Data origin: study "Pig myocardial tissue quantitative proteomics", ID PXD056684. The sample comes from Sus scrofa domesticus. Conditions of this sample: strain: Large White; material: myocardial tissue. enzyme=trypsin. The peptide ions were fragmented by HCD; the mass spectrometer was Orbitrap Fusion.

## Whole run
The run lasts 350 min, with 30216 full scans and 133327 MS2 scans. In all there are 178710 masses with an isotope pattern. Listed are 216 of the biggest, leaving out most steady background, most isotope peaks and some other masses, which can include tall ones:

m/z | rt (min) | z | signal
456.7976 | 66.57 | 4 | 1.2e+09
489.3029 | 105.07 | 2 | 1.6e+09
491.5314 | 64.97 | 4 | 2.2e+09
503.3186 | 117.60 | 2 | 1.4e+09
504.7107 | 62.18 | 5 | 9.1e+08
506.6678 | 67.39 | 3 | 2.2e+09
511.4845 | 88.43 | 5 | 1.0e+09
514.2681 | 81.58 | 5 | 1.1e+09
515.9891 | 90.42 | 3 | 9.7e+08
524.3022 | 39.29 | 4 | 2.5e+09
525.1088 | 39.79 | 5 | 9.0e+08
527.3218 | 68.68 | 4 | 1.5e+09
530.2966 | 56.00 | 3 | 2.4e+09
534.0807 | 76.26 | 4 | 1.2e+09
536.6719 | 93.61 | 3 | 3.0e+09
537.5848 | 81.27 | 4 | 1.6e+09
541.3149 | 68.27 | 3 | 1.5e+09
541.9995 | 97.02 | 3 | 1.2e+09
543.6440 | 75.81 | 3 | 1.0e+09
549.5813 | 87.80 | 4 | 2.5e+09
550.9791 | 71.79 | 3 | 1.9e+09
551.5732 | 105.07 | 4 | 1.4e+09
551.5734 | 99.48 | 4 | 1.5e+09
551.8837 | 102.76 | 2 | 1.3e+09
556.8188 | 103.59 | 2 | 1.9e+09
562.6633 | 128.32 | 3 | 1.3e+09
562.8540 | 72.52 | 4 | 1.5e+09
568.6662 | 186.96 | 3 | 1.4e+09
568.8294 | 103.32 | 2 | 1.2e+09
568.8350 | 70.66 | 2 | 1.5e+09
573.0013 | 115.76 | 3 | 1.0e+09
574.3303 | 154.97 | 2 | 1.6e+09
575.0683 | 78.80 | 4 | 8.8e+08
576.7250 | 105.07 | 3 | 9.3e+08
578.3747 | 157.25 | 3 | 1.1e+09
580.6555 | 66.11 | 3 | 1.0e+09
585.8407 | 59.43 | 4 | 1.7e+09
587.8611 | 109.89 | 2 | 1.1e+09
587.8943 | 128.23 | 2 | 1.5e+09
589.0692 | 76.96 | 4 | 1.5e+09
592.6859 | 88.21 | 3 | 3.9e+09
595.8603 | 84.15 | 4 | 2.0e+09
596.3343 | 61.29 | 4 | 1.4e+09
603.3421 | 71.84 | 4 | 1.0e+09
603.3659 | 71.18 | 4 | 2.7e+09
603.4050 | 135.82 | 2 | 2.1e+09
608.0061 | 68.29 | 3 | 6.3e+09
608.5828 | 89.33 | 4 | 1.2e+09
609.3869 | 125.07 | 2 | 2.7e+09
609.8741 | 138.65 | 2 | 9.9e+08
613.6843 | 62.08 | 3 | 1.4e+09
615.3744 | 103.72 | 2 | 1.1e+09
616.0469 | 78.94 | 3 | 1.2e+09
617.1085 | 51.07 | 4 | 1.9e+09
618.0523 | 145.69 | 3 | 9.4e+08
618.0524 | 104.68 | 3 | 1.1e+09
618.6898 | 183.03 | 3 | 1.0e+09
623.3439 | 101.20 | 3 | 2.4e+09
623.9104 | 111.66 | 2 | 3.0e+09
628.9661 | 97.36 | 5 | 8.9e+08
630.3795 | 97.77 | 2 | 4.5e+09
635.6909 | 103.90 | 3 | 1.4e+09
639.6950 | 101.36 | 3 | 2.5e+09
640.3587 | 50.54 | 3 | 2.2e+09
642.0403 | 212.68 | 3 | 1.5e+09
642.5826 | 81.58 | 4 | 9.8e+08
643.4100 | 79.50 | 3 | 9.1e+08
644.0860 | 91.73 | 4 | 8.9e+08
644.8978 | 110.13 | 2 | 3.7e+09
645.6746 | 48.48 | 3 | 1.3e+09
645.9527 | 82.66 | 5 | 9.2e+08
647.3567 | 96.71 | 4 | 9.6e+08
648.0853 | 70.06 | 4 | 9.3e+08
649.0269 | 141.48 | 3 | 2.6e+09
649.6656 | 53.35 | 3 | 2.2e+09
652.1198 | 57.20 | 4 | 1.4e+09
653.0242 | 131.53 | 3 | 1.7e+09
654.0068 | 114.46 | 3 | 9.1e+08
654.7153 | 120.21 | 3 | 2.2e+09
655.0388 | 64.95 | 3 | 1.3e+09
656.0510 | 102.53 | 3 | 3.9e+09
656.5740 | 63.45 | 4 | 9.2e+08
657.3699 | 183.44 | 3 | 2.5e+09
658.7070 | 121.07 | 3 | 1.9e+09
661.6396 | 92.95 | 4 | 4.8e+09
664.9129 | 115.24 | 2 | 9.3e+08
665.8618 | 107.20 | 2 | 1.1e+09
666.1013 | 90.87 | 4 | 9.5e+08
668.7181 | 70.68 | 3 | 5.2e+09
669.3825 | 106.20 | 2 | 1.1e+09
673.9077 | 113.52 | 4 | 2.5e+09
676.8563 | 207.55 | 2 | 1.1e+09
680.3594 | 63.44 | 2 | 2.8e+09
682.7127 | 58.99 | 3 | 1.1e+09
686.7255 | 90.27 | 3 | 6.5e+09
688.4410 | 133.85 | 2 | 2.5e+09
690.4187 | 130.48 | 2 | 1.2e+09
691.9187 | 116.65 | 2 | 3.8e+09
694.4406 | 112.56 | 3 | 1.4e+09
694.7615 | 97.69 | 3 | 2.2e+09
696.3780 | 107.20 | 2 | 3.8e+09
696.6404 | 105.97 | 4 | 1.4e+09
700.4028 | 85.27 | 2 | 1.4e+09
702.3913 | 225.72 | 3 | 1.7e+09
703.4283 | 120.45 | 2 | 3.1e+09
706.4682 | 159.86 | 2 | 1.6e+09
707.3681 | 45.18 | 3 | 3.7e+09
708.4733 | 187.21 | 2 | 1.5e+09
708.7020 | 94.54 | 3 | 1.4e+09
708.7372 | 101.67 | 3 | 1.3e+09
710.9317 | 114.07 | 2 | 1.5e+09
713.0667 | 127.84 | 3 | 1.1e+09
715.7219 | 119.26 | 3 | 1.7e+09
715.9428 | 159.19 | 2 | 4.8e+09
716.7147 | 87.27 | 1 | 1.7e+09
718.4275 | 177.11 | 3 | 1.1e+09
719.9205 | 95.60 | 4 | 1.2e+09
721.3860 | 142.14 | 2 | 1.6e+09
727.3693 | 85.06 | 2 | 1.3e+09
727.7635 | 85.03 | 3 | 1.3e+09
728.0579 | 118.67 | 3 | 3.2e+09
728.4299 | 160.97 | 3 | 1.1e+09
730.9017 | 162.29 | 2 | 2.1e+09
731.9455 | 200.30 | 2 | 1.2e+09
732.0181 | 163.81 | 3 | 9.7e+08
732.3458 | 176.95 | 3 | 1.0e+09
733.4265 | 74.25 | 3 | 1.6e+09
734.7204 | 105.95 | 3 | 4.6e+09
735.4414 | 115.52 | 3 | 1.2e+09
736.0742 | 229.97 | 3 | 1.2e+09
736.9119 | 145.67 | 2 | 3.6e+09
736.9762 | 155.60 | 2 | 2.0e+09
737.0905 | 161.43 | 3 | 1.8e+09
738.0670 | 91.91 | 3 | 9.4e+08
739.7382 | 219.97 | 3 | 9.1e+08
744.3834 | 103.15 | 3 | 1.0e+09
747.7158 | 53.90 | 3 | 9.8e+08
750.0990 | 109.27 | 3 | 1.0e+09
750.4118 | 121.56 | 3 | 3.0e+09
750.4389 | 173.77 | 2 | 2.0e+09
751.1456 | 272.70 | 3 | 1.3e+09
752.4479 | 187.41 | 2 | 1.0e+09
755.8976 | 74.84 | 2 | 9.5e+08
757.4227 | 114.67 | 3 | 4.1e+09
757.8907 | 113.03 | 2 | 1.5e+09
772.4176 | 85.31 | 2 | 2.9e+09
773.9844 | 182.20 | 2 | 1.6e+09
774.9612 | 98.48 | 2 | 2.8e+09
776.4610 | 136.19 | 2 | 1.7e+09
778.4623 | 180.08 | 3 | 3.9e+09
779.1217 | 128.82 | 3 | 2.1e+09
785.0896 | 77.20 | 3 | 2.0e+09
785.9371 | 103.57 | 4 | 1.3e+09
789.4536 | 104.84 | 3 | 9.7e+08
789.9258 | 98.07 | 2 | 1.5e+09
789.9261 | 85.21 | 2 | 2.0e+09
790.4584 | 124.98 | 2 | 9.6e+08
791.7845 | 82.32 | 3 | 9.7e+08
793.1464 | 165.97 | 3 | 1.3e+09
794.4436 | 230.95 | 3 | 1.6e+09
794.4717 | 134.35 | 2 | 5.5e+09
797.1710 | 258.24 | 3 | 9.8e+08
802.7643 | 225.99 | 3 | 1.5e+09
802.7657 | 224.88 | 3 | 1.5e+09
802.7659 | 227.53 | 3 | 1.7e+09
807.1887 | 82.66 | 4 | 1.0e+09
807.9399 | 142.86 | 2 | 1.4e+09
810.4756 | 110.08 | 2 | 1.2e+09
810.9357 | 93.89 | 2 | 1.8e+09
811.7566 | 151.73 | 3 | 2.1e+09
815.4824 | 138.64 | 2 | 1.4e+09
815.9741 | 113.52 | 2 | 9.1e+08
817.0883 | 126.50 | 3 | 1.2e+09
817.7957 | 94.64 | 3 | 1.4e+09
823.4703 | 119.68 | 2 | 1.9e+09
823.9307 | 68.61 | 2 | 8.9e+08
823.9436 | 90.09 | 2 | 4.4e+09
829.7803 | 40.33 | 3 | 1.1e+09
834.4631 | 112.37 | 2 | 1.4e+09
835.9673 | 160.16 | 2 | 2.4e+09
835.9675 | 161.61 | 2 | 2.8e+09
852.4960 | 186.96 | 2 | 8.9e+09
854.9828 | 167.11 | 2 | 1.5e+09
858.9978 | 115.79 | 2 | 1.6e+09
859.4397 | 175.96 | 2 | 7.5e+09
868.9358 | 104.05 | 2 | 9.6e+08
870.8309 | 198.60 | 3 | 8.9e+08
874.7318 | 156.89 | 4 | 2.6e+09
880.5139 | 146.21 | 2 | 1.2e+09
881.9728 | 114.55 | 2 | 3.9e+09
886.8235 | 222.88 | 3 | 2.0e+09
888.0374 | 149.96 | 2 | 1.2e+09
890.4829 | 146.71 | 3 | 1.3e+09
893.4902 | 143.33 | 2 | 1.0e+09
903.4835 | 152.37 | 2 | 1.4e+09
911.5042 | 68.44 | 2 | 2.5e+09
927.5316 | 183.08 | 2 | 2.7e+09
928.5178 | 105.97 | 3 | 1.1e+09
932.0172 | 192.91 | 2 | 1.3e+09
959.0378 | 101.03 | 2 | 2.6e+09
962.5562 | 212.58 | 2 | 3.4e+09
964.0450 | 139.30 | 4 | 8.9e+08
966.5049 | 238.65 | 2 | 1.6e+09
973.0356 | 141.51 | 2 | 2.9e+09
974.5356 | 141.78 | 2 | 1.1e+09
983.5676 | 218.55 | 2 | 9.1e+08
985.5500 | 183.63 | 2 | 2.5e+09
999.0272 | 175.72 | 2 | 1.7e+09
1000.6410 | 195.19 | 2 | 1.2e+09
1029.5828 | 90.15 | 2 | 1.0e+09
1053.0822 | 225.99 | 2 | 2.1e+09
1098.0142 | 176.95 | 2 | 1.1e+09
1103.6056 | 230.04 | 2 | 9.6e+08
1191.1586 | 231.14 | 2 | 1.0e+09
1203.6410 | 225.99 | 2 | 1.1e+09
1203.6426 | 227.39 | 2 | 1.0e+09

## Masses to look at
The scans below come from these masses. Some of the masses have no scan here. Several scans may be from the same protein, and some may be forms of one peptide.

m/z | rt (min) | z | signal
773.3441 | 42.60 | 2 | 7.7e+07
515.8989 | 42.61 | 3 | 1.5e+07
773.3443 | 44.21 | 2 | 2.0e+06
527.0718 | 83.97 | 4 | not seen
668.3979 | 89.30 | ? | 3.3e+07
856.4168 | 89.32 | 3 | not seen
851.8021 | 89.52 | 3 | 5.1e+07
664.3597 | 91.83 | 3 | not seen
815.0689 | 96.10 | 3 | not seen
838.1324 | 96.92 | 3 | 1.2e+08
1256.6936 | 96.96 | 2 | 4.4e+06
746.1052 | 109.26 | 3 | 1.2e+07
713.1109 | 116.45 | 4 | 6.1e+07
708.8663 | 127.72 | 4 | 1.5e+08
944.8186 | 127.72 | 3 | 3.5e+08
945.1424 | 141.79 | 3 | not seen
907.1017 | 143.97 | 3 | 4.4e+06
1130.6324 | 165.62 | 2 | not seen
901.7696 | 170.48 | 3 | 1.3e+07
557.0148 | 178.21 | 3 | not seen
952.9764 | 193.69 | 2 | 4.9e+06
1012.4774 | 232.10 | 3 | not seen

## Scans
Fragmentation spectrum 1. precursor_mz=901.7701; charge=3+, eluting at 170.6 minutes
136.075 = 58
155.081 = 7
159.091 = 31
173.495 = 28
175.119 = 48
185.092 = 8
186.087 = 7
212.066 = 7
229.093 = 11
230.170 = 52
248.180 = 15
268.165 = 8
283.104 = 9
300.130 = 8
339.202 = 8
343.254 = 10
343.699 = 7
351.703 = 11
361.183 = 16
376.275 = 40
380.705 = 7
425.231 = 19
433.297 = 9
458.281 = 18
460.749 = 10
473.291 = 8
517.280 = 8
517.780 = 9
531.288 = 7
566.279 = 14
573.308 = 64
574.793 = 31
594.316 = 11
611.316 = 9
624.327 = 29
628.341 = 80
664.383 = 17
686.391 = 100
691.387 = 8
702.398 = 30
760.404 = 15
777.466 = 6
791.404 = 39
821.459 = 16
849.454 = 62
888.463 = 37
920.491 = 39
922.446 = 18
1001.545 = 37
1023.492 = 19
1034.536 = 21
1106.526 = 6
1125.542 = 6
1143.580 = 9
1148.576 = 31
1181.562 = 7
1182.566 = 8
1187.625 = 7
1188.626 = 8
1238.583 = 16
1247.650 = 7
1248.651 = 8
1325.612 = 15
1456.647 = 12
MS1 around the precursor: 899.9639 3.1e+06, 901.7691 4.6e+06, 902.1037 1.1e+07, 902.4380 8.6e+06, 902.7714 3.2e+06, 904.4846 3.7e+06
Peak identities:
y1 +R 175.119
y3 +AD 361.183
y5 +GI 531.288
y6 +P 628.341
y7 +Y 791.404
y8 +M 922.446
y9 +T 1023.492
y11 +GT 1181.562
y12 +G 1238.583
y13 +S 1325.612
y14 +M 1456.647
b1 +[TMT6plex]-K[Succinyl] 458.281
b2 +D 573.308
b3 +L 686.391
b3^2 343.699
b4 +Y 849.454
b4^2 425.231
b5 +A 920.491
b5^2 460.749
b6 +N 1034.536
b7 +N 1148.576
b7^2 574.793
b8 +V 1247.650
b8^2 624.327
y6-NH3 611.316
y10-H2O 1106.526
b7-NH3^2 566.279
a4 821.459
internal-PG 155.081
internal-AN 186.087
internal-NN 229.093
internal-PGI 268.165
internal-ANN 300.130
internal-PGIA 339.202
immonium Y 136.075
tag ion 230.170
y11 13C 1182.566
b8 13C 1248.651
Call: [TMT6plex]-K[Succinyl]DLYANNVMSGGTTMYPGIADR [90%]

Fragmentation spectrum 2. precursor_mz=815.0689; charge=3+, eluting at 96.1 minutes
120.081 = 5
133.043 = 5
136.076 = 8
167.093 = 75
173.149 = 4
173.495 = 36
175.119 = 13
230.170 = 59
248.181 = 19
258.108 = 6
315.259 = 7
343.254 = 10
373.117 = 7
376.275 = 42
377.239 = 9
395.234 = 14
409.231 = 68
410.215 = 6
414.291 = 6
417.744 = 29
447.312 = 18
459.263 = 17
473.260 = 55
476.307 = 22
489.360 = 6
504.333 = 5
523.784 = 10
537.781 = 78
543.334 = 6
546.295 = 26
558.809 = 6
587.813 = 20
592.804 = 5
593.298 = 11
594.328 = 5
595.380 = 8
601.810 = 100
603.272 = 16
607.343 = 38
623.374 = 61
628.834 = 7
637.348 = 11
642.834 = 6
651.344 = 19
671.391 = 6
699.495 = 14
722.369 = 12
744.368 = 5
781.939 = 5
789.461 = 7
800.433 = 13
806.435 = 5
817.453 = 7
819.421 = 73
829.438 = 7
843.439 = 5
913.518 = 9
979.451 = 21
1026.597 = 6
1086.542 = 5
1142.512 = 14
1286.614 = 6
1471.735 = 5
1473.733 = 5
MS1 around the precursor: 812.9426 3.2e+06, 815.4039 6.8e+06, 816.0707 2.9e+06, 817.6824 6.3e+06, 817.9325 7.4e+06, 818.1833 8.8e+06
Peak identities:
y1 +K[TMT6plex] 376.275
y2 +A 447.312
y3 +C[Carbamidomethyl] 607.343
y4 +D 722.369
y5 +P 819.421
y5^2 410.215
y6 +C[Carbamidomethyl] 979.451
y7 +Y 1142.512
b1 +[TMT6plex]-F 377.239
b2 +V 476.307
b3 +F 623.374
b4 +H[Carbamidomethyl] 817.453
b4^2 409.231
b5^2 +Q 473.260
b6^2 +E 537.781
b7^2 +Q 601.810
b8^2 +V 651.344
b7-H2O^2 592.804
b7-NH3^2 593.298
b8-NH3^2 642.834
a3 595.380
a4 789.461
internal-QE 258.108
internal-C[Carbamidomethyl]PD 373.117
immonium F 120.081
immonium C(cam) 133.043
immonium Y 136.076
tag ion 230.170
Call: [TMT6plex]-FVFH[Carbamidomethyl]QEQVYC[Carbamidomethyl]PDC[Carbamidomethyl]AK[TMT6plex] [90%]

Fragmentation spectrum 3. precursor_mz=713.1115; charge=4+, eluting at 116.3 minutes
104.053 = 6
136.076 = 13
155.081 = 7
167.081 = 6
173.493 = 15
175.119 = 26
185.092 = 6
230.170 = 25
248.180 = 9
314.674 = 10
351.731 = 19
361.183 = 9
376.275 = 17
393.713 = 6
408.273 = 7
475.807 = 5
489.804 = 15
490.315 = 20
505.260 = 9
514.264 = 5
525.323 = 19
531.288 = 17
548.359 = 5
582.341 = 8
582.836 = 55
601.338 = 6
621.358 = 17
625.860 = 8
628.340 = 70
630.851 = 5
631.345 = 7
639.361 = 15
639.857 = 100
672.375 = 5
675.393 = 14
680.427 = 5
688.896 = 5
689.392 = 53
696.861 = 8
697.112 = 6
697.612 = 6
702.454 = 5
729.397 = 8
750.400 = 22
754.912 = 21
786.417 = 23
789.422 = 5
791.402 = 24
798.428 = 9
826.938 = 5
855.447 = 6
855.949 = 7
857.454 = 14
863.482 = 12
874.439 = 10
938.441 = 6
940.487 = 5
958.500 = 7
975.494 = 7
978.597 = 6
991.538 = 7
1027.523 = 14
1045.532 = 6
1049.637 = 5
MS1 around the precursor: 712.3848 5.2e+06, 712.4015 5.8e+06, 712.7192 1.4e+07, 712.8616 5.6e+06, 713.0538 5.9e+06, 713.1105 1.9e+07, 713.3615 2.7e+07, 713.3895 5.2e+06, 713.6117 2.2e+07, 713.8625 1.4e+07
Against scan 1, this peptide measures about 146.13 Da heavier. Recurring here: scan 1's y1, y3, y5, y6 and y7.
Peak identities:
y1 +R 175.119
y3 +AD 361.183
y5 +GI 531.288
y6 +P 628.340
y6^2 314.674
y7 +Y 791.402
y8 +M[Oxidation] 938.441
b2 +[TMT6plex]-K[TMT6plex]D 702.454
b2^2 351.731
b3^2 +L 408.273
b4 +Y 978.597
b4^2 489.804
b5 +A 1049.637
b5^2 525.323
b6^2 +N[Deamidated] 582.836
b7^2 +N 639.857
b8^2 +V 689.392
b9^2 +M 754.912
b10^2 +S 798.428
b11^2 +G 826.938
b12^2 +G 855.447
y5-NH3 514.264
y8-CH4SO 874.439
y9-CH4SO 975.494
b7-H2O^2 630.851
b7-NH3^2 631.345
b10-H2O^2 789.422
precursor-CH4SO^4 697.112
internal-PG 155.081
immonium M 104.053
immonium Y 136.076
tag ion 230.170
b12^2 13C 855.949
Call: [TMT6plex]-K[TMT6plex]DLYAN[Deamidated]NVMSGGTTM[Oxidation]YPGIADR [75%]; or [TMT6plex]-K[TMT6plex]DLYANN[Deamidated]VMSGGTTM[Oxidation]YPGIADR [25%]

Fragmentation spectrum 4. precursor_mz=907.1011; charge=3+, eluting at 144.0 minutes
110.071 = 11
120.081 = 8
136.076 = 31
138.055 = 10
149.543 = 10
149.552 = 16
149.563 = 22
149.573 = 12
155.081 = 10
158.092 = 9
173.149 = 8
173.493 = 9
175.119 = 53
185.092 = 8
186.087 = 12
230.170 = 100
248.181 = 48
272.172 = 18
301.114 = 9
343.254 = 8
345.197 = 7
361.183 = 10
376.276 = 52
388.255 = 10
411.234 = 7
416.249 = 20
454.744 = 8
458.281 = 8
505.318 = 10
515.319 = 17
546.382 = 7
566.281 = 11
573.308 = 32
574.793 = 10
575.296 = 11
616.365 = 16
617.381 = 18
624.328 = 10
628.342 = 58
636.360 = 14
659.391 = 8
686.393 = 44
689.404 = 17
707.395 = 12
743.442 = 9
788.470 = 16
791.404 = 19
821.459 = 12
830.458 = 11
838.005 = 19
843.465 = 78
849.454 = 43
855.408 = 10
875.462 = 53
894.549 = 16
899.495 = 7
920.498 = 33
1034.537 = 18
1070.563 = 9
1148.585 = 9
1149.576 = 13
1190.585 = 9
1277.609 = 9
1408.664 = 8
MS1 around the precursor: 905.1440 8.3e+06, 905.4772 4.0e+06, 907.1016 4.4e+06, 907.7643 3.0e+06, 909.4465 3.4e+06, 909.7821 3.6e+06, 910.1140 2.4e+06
Against scan 1, the neutral mass is about 15.99 Da heavier. Shared peaks include that scan's b6, b7, b7^2, b8^2, y1, y3, y6 and y7.
Peak identities:
y1 +R 175.119
y3 +AD 361.183
y6 +PGI 628.342
y7 +Y 791.404
b1 +[TMT6plex]-K[Succinyl] 458.281
b2 +D 573.308
b3 +L 686.393
b4 +Y 849.454
b5 +A 920.498
b6 +N 1034.537
b7 +N 1148.585
b7^2 574.793
b8^2 +V 624.328
y1-NH3 158.092
b7-NH3^2 566.281
a4 821.459
immonium Y 136.076
tag ion 230.170
b7^2 13C 575.296
Call: [TMT6plex]-K[Succinyl]DLYANNVM[Oxidation]SGGTTMYPGIADR [55%]; or [TMT6plex]-K[Succinyl]DLYANNVMSGGTTM[Oxidation]YPGIADR [35%]

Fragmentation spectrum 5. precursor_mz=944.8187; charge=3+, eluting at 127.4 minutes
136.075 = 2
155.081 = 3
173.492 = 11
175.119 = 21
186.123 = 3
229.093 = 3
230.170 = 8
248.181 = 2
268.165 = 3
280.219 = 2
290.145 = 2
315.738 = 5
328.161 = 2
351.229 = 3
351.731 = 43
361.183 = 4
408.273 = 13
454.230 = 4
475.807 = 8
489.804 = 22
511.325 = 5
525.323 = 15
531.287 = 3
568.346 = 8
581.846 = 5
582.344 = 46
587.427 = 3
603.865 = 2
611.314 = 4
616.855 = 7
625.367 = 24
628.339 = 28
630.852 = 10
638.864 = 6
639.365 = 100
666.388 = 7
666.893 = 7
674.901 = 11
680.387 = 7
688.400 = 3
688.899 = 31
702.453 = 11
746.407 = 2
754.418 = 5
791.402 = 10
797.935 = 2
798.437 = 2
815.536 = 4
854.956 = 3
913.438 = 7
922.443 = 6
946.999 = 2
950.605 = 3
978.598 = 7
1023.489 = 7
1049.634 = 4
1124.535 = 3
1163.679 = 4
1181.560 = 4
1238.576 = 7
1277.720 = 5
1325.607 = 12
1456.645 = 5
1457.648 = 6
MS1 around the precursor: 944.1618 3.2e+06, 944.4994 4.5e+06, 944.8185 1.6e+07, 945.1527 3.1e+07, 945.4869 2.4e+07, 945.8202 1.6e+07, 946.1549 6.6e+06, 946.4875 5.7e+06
Against scan 1, the neutral mass is about 129.15 Da heavier. Shared peaks include scan 1's y6, y7, y8, y9, y11, y12, y13 and y14. Shifted by that mass, divided by the ion's charge: that scan's b1 to 587.427, b2 to 702.453, b3 to 815.536, b3^2 to 408.273, b4 to 978.598.
Peak identities:
y1 +R 175.119
y2 +D 290.145
y3 +A 361.183
y5 +GI 531.287
y6 +P 628.339
y7 +Y 791.402
y8 +M 922.443
y9 +T 1023.489
y10 +T 1124.535
y11 +G 1181.560
y12 +G 1238.576
y13 +S 1325.607
y14 +M 1456.645
b1 +[TMT6plex]-K[TMT6plex] 587.427
b2 +D 702.453
b2^2 351.731
b3 +L 815.536
b3^2 408.273
b4 +Y 978.598
b4^2 489.804
b5 +A 1049.634
b5^2 525.323
b6 +N 1163.679
b6^2 582.344
b7 +N 1277.720
b7^2 639.365
b8^2 +V 688.899
b9^2 +M 754.418
b10^2 +S 797.935
b12^2 +GG 854.956
y6-NH3 611.314
b7-NH3^2 630.852
b8-NH3^2 680.387
b14-H2O^2 946.999
a4 950.605
internal-PG 155.081
internal-NN 229.093
internal-PGI 268.165
internal-NNV 328.161
internal-PGIAD 454.230
immonium Y 136.075
tag ion 230.170
b10^2 13C 798.437
y14 13C 1457.648
Call: [TMT6plex]-K[TMT6plex]DLYANNVMSGGTTMYPGIADR [99%]

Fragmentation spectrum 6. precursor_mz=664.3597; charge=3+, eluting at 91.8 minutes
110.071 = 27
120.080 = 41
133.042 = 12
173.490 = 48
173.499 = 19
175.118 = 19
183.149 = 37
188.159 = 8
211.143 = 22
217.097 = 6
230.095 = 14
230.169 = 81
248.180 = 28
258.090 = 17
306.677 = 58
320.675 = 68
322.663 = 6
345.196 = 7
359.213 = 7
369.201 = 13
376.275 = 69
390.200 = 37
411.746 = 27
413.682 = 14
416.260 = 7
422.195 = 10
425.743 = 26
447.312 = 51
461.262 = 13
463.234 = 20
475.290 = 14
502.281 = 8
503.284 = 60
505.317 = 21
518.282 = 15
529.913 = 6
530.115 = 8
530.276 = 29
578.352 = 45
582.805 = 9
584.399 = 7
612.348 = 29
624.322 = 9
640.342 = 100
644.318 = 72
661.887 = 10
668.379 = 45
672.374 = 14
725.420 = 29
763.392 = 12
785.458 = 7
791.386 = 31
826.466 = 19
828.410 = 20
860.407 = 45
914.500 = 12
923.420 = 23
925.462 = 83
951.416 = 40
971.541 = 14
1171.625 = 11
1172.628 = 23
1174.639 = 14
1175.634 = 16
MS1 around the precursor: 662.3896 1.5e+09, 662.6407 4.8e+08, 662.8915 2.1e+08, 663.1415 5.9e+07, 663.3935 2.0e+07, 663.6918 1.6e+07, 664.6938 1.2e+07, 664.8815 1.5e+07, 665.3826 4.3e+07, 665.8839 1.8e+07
Peak identities:
y1 +K[TMT6plex] 376.275
y2 +A 447.312
y3 +M 578.352
y4 +F 725.420
y5 +T 826.466
b1 +[TMT6plex]-C[Carbamidomethyl] 390.200
b2 +L 503.284
b3 +H 640.342
b3^2 320.675
b4^2 +P 369.201
b5^2 +L 425.743
b6^2 +A 461.262
b7^2 +N 518.282
b8^2 +E 582.805
b9-H2O^2 624.322
a2 475.290
a3 612.348
internal-PL-CO 183.149
internal-PL 211.143
immonium H 110.071
immonium F 120.080
immonium C(cam) 133.042
tag ion 230.169
Call: [TMT6plex]-C[Carbamidomethyl]LHPLANETFMAK[TMT6plex] at M+1 [99%]

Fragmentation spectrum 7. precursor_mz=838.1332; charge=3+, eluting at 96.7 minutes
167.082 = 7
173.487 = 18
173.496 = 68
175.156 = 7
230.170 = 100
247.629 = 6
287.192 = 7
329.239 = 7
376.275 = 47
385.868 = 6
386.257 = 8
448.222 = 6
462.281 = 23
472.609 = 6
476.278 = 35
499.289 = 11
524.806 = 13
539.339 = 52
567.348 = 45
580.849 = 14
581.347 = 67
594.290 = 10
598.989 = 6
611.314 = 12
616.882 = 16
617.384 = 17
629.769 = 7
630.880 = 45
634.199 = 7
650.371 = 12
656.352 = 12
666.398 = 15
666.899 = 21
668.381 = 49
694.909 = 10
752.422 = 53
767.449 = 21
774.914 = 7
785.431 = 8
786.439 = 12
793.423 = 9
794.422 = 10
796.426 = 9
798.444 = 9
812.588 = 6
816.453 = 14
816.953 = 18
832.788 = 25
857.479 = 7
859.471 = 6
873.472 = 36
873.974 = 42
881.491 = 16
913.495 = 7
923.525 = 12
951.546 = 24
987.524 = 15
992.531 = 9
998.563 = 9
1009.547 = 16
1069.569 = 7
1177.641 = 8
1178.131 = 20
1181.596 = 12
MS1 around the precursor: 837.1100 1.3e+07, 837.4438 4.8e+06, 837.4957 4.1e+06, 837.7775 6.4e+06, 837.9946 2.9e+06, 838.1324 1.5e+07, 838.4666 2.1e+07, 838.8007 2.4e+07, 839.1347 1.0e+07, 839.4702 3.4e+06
Peak identities:
y1 +K[TMT6plex] 376.275
y2 +Y 539.339
y3 +E 668.381
y4 +V 767.449
y5 +N 881.491
y6 +Q 1009.547
y8 +GD 1181.596
b1 +[TMT6plex]-G 287.192
b3 +C[Carbamidomethyl]F 594.290
b4 +K[TMT6plex] 951.546
b4^2 476.278
b5^2 +P 524.806
b6^2 +I 581.347
b7^2 +V 630.880
b8^2 +A 666.398
b9^2 +G 694.909
b10^2 +D 752.422
b11^2 +Q 816.453
b12^2 +N 873.472
b14^2 +VE 987.524
y3-H2O 650.371
y6-NH3 992.531
tag ion 230.170
b8^2 13C 666.899
b11^2 13C 816.953
b12^2 13C 873.974
Call: [TMT6plex]-GC[Carbamidomethyl]FK[TMT6plex]PIVAGDQNVEYK[TMT6plex] [99%]

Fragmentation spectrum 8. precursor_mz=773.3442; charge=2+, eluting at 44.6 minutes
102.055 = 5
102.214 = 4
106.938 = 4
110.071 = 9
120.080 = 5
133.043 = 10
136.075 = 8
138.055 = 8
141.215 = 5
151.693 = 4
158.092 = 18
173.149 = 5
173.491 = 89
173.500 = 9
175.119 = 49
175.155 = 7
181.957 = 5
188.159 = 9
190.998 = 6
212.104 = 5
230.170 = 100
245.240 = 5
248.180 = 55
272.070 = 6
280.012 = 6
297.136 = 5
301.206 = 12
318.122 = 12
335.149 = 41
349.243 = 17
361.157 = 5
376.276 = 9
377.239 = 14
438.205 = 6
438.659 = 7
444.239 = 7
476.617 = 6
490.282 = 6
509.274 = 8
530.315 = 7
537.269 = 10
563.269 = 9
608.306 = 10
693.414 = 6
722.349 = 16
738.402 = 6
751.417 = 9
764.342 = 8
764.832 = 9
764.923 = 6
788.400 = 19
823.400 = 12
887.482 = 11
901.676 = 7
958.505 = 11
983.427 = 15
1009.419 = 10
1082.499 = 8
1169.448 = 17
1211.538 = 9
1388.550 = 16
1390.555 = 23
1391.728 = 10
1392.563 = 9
Peak identities:
y1 +R 175.119
y2 +C[Carbamidomethyl] 335.149
y8 1009.419
y9 +C[Carbamidomethyl] 1169.448
b1 +[TMT6plex]-F 377.239
b2 +C[Carbamidomethyl] 537.269
b3 +A 608.306
b4 +N 722.349
b5 +T 823.400
b6 +C[Carbamidomethyl] 983.427
b7 +V 1082.499
b8 +E 1211.538
y1-NH3 158.092
y2-NH3 318.122
a1 349.243
a2 509.274
precursor-H2O^2 764.342
precursor-NH3^2 764.832
internal-TC[Carbamidomethyl]V 361.157
immonium E 102.055
immonium F 120.080
immonium C(cam) 133.043
tag ion 230.170
Call: [TMT6plex]-FC[Carbamidomethyl]ANTC[Carbamidomethyl]VEC[Carbamidomethyl]R [99%]

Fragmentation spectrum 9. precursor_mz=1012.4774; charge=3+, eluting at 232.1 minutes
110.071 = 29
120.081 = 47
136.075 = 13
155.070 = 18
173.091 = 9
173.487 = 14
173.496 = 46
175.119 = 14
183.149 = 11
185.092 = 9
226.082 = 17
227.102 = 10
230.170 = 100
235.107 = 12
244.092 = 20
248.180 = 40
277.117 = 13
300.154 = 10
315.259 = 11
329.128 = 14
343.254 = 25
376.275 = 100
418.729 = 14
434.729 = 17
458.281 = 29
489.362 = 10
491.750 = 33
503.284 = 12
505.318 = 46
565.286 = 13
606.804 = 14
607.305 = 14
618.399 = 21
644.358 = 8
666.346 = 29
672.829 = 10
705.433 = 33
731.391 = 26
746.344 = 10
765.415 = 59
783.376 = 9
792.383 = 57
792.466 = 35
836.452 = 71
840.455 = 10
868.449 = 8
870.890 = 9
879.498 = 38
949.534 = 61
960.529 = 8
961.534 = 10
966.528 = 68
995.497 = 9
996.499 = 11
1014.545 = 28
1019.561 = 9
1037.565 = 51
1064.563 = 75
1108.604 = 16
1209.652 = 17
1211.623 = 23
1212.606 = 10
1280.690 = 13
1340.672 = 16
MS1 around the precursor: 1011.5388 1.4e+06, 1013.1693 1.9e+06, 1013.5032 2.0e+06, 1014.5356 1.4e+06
Peak identities:
y1 +R 175.119
y8 995.497
b1 +[TMT6plex]-L 343.254
b2 +D 458.281
b3 +W 644.358
b4 +S 731.391
b5 +H 868.449
b5^2 434.729
b6^2 +N 491.750
b7^2 +F 565.286
b9^2 +TN 672.829
b10^2 +M[Oxidation] 746.344
b8-H2O 1212.606
b8-H2O^2 606.804
a1 315.259
a5 840.455
immonium H 110.071
immonium F 120.081
immonium Y 136.075
tag ion 230.170
b8-H2O^2 13C 607.305
y8 13C 996.499
Call: [TMT6plex]-LDWSHNFTNM[Oxidation]LGYTDAQFTELMR [98%]

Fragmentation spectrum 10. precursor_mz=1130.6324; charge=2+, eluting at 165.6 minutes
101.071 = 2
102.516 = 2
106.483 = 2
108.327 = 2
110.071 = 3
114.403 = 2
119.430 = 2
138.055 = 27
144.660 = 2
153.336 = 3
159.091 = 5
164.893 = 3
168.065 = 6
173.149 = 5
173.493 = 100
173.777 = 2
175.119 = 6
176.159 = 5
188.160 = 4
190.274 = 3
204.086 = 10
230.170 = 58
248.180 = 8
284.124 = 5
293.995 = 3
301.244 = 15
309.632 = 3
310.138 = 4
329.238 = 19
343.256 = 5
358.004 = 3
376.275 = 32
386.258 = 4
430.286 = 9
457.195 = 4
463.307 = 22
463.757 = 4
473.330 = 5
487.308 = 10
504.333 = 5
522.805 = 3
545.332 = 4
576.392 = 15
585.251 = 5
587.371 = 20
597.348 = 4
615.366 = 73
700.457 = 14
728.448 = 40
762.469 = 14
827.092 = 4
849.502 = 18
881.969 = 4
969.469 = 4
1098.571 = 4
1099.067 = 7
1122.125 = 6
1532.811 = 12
Peak identities:
y1 +K[TMT6plex] 376.275
y2 +S 463.307
y3 +L 576.392
y4 +W 762.469
y5 +S 849.502
y11 1532.811
b1 +[TMT6plex]-V 329.238
b2 +T 430.286
b3 +G 487.308
b4 +Q 615.366
b5 +I 728.448
a1 301.244
a4 587.371
a5 700.457
precursor-NH3^2 1122.125
internal-PTEE 457.195
internal-PTEEQ 585.251
immonium Q 101.071
immonium W 159.091
tag ion 230.170
Call: [TMT6plex]-VTGQIPTEEQVSWLSK[TMT6plex] [99%]

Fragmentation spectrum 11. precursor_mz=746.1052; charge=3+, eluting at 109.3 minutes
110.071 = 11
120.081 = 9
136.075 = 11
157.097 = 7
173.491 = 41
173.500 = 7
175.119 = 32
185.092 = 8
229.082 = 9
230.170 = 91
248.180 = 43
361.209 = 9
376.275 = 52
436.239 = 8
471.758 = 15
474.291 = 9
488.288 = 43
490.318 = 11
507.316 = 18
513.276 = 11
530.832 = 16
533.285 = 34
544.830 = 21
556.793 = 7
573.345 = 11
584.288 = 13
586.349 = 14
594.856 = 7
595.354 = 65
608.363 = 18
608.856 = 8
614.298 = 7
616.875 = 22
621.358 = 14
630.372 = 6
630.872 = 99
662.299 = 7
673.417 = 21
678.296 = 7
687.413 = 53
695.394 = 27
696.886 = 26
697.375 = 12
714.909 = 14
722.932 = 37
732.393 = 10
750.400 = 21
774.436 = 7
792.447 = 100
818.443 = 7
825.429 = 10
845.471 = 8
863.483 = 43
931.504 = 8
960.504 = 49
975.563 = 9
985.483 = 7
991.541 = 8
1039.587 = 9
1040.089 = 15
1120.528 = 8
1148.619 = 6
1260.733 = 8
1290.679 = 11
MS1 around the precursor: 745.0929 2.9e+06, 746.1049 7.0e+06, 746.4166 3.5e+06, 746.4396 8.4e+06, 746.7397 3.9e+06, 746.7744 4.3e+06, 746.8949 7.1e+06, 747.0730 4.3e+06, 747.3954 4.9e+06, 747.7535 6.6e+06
Peak identities:
y1 +K[TMT6plex] 376.275
y2 +M 507.316
y3 +T 608.363
y4 +S 695.394
y5 +P 792.447
y6 +A 863.483
b1 +[TMT6plex]-M 361.209
b4 +QK[TMT6plex]E 975.563
b4^2 488.288
b5^2 +I 544.830
b6^2 +T 595.354
b7 +A 1260.733
b7^2 630.872
b8^2 +L 687.413
b9^2 +A 722.932
y5-H2O 774.436
y6-H2O 845.471
b6-H2O^2 586.349
internal-PS-CO 157.097
internal-PS 185.092
tag ion 230.170
Call: [TMT6plex]-MQK[TMT6plex]EITALAPSTMK[TMT6plex] [99%]
Another precursor seems to contribute: [TMT6plex]-M[Oxidation]EGDLNEMEIQLSHANR, charge 3, m/z 744.69; its peaks: y1 175.119, y5 584.288, b4 678.296, y6 697.375, y7 825.429

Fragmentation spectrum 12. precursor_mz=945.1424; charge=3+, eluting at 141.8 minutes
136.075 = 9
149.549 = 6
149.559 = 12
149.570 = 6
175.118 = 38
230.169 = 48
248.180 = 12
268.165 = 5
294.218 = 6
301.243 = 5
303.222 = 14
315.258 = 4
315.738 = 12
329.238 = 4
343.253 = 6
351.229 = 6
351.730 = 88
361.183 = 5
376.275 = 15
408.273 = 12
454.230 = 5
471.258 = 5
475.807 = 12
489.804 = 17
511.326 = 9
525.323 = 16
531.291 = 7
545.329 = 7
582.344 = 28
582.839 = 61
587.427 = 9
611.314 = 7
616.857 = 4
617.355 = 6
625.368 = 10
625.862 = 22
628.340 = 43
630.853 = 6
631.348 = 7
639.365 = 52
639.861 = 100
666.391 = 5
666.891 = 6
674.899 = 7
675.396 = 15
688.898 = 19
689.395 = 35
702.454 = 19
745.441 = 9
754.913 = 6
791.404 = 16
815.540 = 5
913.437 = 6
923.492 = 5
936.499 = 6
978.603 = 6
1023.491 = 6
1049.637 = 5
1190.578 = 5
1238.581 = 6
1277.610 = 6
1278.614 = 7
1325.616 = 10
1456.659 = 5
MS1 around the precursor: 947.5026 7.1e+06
Relative to scan 5, this peptide measures about 0.97 Da heavier. Recurring here: scan 5's y3, y5, y6, y7, y9, y12, y13 and y14. Shifted by that mass, divided by the ion's charge: scan 5's b7^2 to 639.861, b8^2 to 689.395, b9^2 to 754.913.
Peak identities:
y1 +R 175.118
y3 +AD 361.183
y5 +GI 531.291
y6 +P 628.340
y7 +Y 791.404
y9 +TM 1023.491
y12 +GGT 1238.581
y13 +S 1325.616
y14 +M 1456.659
b1 +[TMT6plex]-K[TMT6plex] 587.427
b1^2 294.218
b2 +D 702.454
b2^2 351.730
b3 +L 815.540
b3^2 408.273
b4 +Y 978.603
b4^2 489.804
b5 +A 1049.637
b5^2 525.323
b6^2 +N 582.344
b7^2 +N[Deamidated] 639.861
b8^2 +V 689.395
b9^2 +M 754.913
y6-NH3 611.314
b7-H2O^2 630.853
b7-NH3^2 631.348
internal-PGI 268.165
internal-PGIAD 454.230
immonium Y 136.075
tag ion 230.169
Call: [TMT6plex]-K[TMT6plex]DLYANN[Deamidated]VMSGGTTMYPGIADR [60%]; or [TMT6plex]-K[TMT6plex]DLYAN[Deamidated]NVMSGGTTMYPGIADR [30%]

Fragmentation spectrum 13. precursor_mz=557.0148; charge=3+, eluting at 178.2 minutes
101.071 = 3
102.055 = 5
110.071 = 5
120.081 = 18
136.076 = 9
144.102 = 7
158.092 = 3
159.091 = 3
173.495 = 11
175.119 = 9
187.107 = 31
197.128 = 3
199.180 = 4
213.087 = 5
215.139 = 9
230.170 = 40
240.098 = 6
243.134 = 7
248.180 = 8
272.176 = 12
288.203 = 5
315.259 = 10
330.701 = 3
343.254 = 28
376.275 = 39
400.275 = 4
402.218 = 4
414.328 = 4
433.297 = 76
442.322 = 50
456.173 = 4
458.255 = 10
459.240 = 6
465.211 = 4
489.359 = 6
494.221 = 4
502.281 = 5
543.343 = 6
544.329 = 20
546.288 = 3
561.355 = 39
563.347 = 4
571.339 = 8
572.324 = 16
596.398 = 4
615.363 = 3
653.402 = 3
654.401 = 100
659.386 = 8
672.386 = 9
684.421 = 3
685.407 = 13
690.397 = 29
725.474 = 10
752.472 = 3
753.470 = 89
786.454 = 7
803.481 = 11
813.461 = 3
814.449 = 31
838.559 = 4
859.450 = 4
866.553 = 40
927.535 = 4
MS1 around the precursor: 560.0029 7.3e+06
Peak identities:
y1 +K[TMT6plex] 376.275
y2 +G 433.297
y3 +Q 561.355
y4 +E 690.397
y5 +L 803.481
b1 +[TMT6plex]-I 343.254
b2 +V 442.322
b4 +PN[Deamidated] 654.401
b5 +V 753.470
b6 +L 866.553
y3-H2O 543.343
y3-NH3 544.329
y4-H2O 672.386
y5-NH3 786.454
a1 315.259
a2 414.328
a5 725.474
a6 838.559
internal-VP 197.128
internal-PN[Deamidated] 213.087
internal-LE-CO 215.139
internal-LE 243.134
immonium Q 101.071
immonium E 102.055
tag ion 230.170
Call: [TMT6plex]-IVPN[Deamidated]VLLEQGK[TMT6plex] [98%]

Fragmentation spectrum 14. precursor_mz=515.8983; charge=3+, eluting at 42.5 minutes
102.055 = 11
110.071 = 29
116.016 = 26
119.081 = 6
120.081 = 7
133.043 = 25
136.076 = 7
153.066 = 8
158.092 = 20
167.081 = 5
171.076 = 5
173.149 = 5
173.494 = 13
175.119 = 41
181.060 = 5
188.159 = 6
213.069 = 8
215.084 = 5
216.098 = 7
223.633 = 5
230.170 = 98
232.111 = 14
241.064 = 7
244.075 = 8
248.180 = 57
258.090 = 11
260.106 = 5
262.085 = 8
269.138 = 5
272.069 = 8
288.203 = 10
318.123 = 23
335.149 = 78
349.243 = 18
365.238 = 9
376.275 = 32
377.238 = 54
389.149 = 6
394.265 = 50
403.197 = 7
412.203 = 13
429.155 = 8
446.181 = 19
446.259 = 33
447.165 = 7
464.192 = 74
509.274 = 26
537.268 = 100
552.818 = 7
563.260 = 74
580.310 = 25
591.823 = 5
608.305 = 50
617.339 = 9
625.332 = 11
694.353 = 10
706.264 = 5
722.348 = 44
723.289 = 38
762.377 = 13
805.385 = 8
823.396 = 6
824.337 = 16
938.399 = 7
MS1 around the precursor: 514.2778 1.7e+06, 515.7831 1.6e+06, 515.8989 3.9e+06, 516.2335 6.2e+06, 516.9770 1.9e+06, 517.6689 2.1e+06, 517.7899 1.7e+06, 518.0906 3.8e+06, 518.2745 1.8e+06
The same neutral mass as scan 8, in a different charge state, but 2 min earlier. The peaks in common include that scan's b1, b2, b3, b4, b5, y1 and y2.
Peak identities:
y1 +R 175.119
y2 +C[Carbamidomethyl] 335.149
y3 +E 464.192
y4 +V 563.260
y5 +C[Carbamidomethyl] 723.289
y6 +T 824.337
b1 +[TMT6plex]-F 377.238
b2 +C[Carbamidomethyl] 537.268
b3 +A 608.305
b4 +N 722.348
b5 +T 823.396
y1-NH3 158.092
y2-NH3 318.123
y3-H2O 446.181
y3-NH3 447.165
y5-NH3 706.264
b5-H2O 805.385
a1 349.243
a2 509.274
a3 580.310
a4 694.353
internal-NT 216.098
internal-C[Carbamidomethyl]V-CO 232.111
internal-TC[Carbamidomethyl]-H2O 244.075
internal-C[Carbamidomethyl]V 260.106
internal-TC[Carbamidomethyl] 262.085
internal-C[Carbamidomethyl]VE 389.149
immonium E 102.055
immonium F 120.081
immonium C(cam) 133.043
tag ion 230.170
Call: [TMT6plex]-FC[Carbamidomethyl]ANTC[Carbamidomethyl]VEC[Carbamidomethyl]R [99%]

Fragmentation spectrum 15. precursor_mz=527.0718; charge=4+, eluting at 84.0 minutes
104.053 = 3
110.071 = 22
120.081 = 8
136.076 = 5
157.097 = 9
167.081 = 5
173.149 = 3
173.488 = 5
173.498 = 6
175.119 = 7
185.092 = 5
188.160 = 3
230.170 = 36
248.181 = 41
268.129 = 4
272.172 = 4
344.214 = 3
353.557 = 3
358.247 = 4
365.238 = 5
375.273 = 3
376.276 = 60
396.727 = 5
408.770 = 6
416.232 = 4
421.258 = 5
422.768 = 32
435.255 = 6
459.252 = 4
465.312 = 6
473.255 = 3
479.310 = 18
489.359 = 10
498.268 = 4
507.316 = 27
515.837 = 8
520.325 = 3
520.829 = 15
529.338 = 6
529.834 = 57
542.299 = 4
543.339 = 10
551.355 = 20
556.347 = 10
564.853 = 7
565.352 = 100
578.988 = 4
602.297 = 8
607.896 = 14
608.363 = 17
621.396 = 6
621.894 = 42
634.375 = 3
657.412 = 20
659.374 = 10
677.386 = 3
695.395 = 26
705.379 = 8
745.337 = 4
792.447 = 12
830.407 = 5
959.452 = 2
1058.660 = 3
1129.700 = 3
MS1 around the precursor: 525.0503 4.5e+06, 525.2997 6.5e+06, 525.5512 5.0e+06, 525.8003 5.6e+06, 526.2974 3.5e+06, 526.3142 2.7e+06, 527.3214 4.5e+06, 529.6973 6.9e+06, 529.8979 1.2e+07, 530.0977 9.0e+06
Against scan 11, this peptide measures about 131.04 Da lighter. The peaks in common include scan 11's y1, y2, y3, y4 and y5. Moved by the same mass, divided by the ion's charge: that scan's b4^2 to 422.768 (b3^2 here), b5^2 to 479.310 (b4^2 here), b6^2 to 529.834 (b5^2 here), b7 to 1129.700 (b6 here), b7^2 to 565.352 (b6^2 here).
Peak identities:
y1 +K[TMT6plex] 376.276
y2 +M 507.316
y3 +T 608.363
y4 +S 695.395
y5 +P 792.447
y5^2 396.727
b2^2 +[TMT6plex]-QK[TMT6plex] 358.247
b3^2 +E 422.768
b4^2 +I 479.310
b5 +T 1058.660
b5^2 529.834
b6 +A 1129.700
b6^2 565.352
b7^2 +L 621.894
b8^2 +A 657.412
y4-H2O 677.386
b5-H2O^2 520.829
b6-H2O^2 556.347
internal-PS-CO 157.097
internal-PS-H2O 167.081
internal-PS 185.092
immonium M 104.053
tag ion 230.170
Call: [TMT6plex]-QK[TMT6plex]EITALAPSTMK[TMT6plex] [99%]

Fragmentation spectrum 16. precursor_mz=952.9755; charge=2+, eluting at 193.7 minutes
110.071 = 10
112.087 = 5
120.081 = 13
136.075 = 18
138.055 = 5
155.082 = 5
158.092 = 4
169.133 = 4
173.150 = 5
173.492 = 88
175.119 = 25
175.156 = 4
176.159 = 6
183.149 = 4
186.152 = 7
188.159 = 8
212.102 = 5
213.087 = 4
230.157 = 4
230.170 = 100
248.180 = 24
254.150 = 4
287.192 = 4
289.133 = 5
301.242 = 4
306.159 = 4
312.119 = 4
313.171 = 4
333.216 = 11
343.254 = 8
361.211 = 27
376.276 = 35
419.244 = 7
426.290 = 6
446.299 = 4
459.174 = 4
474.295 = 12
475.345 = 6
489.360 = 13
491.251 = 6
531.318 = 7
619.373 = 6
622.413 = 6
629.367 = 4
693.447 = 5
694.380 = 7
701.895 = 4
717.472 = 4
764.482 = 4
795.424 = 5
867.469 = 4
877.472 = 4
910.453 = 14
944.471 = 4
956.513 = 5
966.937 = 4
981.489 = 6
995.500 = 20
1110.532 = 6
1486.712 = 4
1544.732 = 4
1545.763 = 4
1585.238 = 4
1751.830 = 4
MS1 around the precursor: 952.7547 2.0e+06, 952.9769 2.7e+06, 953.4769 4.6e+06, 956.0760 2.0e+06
Peak identities:
y1 +R 175.119
y2 +M 306.159
y3 +L 419.244
y8 995.500
y9 +D 1110.532
y13 1544.732
b1 +[TMT6plex]-M 361.211
b2 +L 474.295
b3 +G 531.318
b4 +Y 694.380
b5 +T 795.424
b6 +D 910.453
b7 +A 981.489
b11 1486.712
y1-NH3 158.092
y2-NH3 289.133
a1 333.216
a2 446.299
precursor-NH3^2 944.471
internal-FTEL 491.251
immonium R-NH3 112.087
immonium F 120.081
immonium Y 136.075
tag ion 230.170
Call: [TMT6plex]-MLGYTDAQFTELMR [99%]

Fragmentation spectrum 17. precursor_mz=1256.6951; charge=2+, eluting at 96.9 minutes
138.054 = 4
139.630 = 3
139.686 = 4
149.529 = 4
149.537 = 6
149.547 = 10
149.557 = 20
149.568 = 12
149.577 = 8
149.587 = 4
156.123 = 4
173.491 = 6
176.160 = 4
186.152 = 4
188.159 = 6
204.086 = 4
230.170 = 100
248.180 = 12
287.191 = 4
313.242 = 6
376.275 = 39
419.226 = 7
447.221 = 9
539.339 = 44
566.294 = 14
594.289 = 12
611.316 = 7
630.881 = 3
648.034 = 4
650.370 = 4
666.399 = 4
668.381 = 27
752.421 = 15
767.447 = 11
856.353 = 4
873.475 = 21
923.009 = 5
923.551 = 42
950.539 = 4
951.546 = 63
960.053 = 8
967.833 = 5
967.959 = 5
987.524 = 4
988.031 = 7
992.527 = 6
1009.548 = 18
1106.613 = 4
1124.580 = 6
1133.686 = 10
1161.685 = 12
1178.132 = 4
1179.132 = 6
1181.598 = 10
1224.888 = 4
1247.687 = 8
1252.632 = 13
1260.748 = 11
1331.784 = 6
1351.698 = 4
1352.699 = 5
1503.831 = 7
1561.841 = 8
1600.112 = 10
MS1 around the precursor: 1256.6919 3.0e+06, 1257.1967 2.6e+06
The same neutral mass as scan 7, in a different charge state and at about the same time. The peaks in common include that scan's b12^2, b14^2, y1, y2, y3, y4, y6 and y8.
Peak identities:
y1 +K[TMT6plex] 376.275
y2 +Y 539.339
y3 +E 668.381
y4 +V 767.447
y6 +QN 1009.548
y7 +D 1124.580
y8 +G 1181.598
y9 +A 1252.632
y10 +V 1351.698
y12 +PI 1561.841
y13^2 +K[TMT6plex] 960.053
b1 +[TMT6plex]-G 287.191
b2 +C[Carbamidomethyl] 447.221
b3 +F 594.289
b4 +K[TMT6plex] 951.546
b6 +PI 1161.685
b7 +V 1260.748
b8 +A 1331.784
b8^2 666.399
b10 +GD 1503.831
b10^2 752.421
b12^2 +QN 873.475
b13^2 +V 923.009
b14^2 +E 987.524
y3-H2O 650.370
y6-NH3 992.527
a2 419.226
a3 566.294
a4 923.551
a6 1133.686
precursor-H2O^2 1247.687
tag ion 230.170
b14^2 13C 988.031
y10 13C 1352.699
Call: [TMT6plex]-GC[Carbamidomethyl]FK[TMT6plex]PIVAGDQNVEYK[TMT6plex] [99%]

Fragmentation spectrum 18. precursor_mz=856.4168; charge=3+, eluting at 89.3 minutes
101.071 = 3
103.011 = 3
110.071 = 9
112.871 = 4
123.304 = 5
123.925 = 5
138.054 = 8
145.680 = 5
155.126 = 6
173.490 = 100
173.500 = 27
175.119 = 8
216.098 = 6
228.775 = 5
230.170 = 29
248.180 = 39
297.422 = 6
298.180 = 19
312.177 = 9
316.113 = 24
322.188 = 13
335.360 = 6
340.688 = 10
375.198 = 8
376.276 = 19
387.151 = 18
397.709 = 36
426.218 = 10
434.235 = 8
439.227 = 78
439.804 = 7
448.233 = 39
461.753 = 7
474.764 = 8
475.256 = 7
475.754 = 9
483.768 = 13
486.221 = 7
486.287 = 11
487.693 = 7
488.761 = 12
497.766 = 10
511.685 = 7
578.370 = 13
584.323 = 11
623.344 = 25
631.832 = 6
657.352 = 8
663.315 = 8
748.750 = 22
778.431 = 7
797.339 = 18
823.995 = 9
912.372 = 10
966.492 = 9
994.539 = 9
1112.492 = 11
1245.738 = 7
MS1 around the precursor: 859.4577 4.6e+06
Peak identities:
y1 +R 175.119
b2 +[TMT6plex]-QQ 486.287
b3 +H 623.344
b3^2 312.177
b4^2 +G 340.688
b5^2 +N 397.709
b6^2 +T 448.233
b7^2 +V 497.766
y7-CH4SO 797.339
y8-CH4SO 912.372
y10-CH4SO 1112.492
b6-H2O^2 439.227
b7-H2O^2 488.761
immonium Q 101.071
immonium H 110.071
tag ion 230.170
Call: [TMT6plex]-QQHGNTVVGQITVDM[Oxidation]MYGGMR [35%]; or [TMT6plex]-QQHGNTVVGQITVDMM[Oxidation]YGGMR [35%]; or [TMT6plex]-QQHGNTVVGQITVDMMYGGM[Oxidation]R [20%]

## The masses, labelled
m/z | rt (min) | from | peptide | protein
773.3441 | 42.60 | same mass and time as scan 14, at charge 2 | [TMT6plex]-FC[Carbamidomethyl]ANTC[Carbamidomethyl]VEC[Carbamidomethyl]R | Four and a half LIM domains protein 1 (F6PXR6)
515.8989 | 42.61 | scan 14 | [TMT6plex]-FC[Carbamidomethyl]ANTC[Carbamidomethyl]VEC[Carbamidomethyl]R | Four and a half LIM domains protein 1 (F6PXR6)
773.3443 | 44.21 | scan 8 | [TMT6plex]-FC[Carbamidomethyl]ANTC[Carbamidomethyl]VEC[Carbamidomethyl]R | Four and a half LIM domains protein 1 (F6PXR6)
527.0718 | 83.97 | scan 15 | [TMT6plex]-QK[TMT6plex]EITALAPSTMK[TMT6plex] | ACTA1 (or a close relative)
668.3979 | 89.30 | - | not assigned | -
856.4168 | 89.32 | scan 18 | [TMT6plex]-QQHGNTVVGQITVDM[Oxidation]MYGGMR (site uncertain) | CS
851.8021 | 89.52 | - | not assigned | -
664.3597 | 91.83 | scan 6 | [TMT6plex]-C[Carbamidomethyl]LHPLANETFMAK[TMT6plex] at M+1 | Four and a half LIM domains protein 1 (F6PXR6)
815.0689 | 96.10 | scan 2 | [TMT6plex]-FVFH[Carbamidomethyl]QEQVYC[Carbamidomethyl]PDC[Carbamidomethyl]AK[TMT6plex] | Four and a half LIM domains protein 1 (F6PXR6)
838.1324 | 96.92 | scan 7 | [TMT6plex]-GC[Carbamidomethyl]FK[TMT6plex]PIVAGDQNVEYK[TMT6plex] | Four and a half LIM domains protein 1 (F6PXR6)
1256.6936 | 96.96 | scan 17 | [TMT6plex]-GC[Carbamidomethyl]FK[TMT6plex]PIVAGDQNVEYK[TMT6plex] | Four and a half LIM domains protein 1 (F6PXR6)
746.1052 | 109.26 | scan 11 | [TMT6plex]-MQK[TMT6plex]EITALAPSTMK[TMT6plex] | ACTA1 (or a close relative)
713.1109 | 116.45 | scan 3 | [TMT6plex]-K[TMT6plex]DLYAN[Deamidated]NVMSGGTTM[Oxidation]YPGIADR (site uncertain) | ACTA1
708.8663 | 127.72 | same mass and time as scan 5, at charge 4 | [TMT6plex]-K[TMT6plex]DLYANNVMSGGTTMYPGIADR | ACTA1
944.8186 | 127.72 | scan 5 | [TMT6plex]-K[TMT6plex]DLYANNVMSGGTTMYPGIADR | ACTA1
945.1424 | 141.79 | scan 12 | [TMT6plex]-K[TMT6plex]DLYANN[Deamidated]VMSGGTTMYPGIADR (site uncertain) | ACTA1
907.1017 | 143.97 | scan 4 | [TMT6plex]-K[Succinyl]DLYANNVM[Oxidation]SGGTTMYPGIADR (site uncertain) | ACTA1
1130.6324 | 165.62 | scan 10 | [TMT6plex]-VTGQIPTEEQVSWLSK[TMT6plex] | CS
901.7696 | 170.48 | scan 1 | [TMT6plex]-K[Succinyl]DLYANNVMSGGTTMYPGIADR | ACTA1
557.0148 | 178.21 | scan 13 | [TMT6plex]-IVPN[Deamidated]VLLEQGK[TMT6plex] | CS
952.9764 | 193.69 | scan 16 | [TMT6plex]-MLGYTDAQFTELMR | CS
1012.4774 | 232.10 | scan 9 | [TMT6plex]-LDWSHNFTNM[Oxidation]LGYTDAQFTELMR | CS

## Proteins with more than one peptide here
- Scans 1, 3, 4, 5, 11, 12 and 15: 3 peptides of Actin, alpha skeletal muscle (ACTA1, P68137). These scans cover residues 293-328 of its 377 residues. 2 of the peptides could also come from a close relative.
- Scans 2, 6, 7, 8, 14 and 17: 4 peptides of Four and a half LIM domains protein 1 (F6PXR6). These scans cover residues 79-88, 115-127, 147-162 and 308-322 of its 324 residues.
- Scans 9, 10, 13, 16 and 18: 5 peptides of Citrate synthase, mitochondrial (CS, P00889). These scans cover residues 53-73, 124-139, 234-256 and 383-393 of its 464 residues.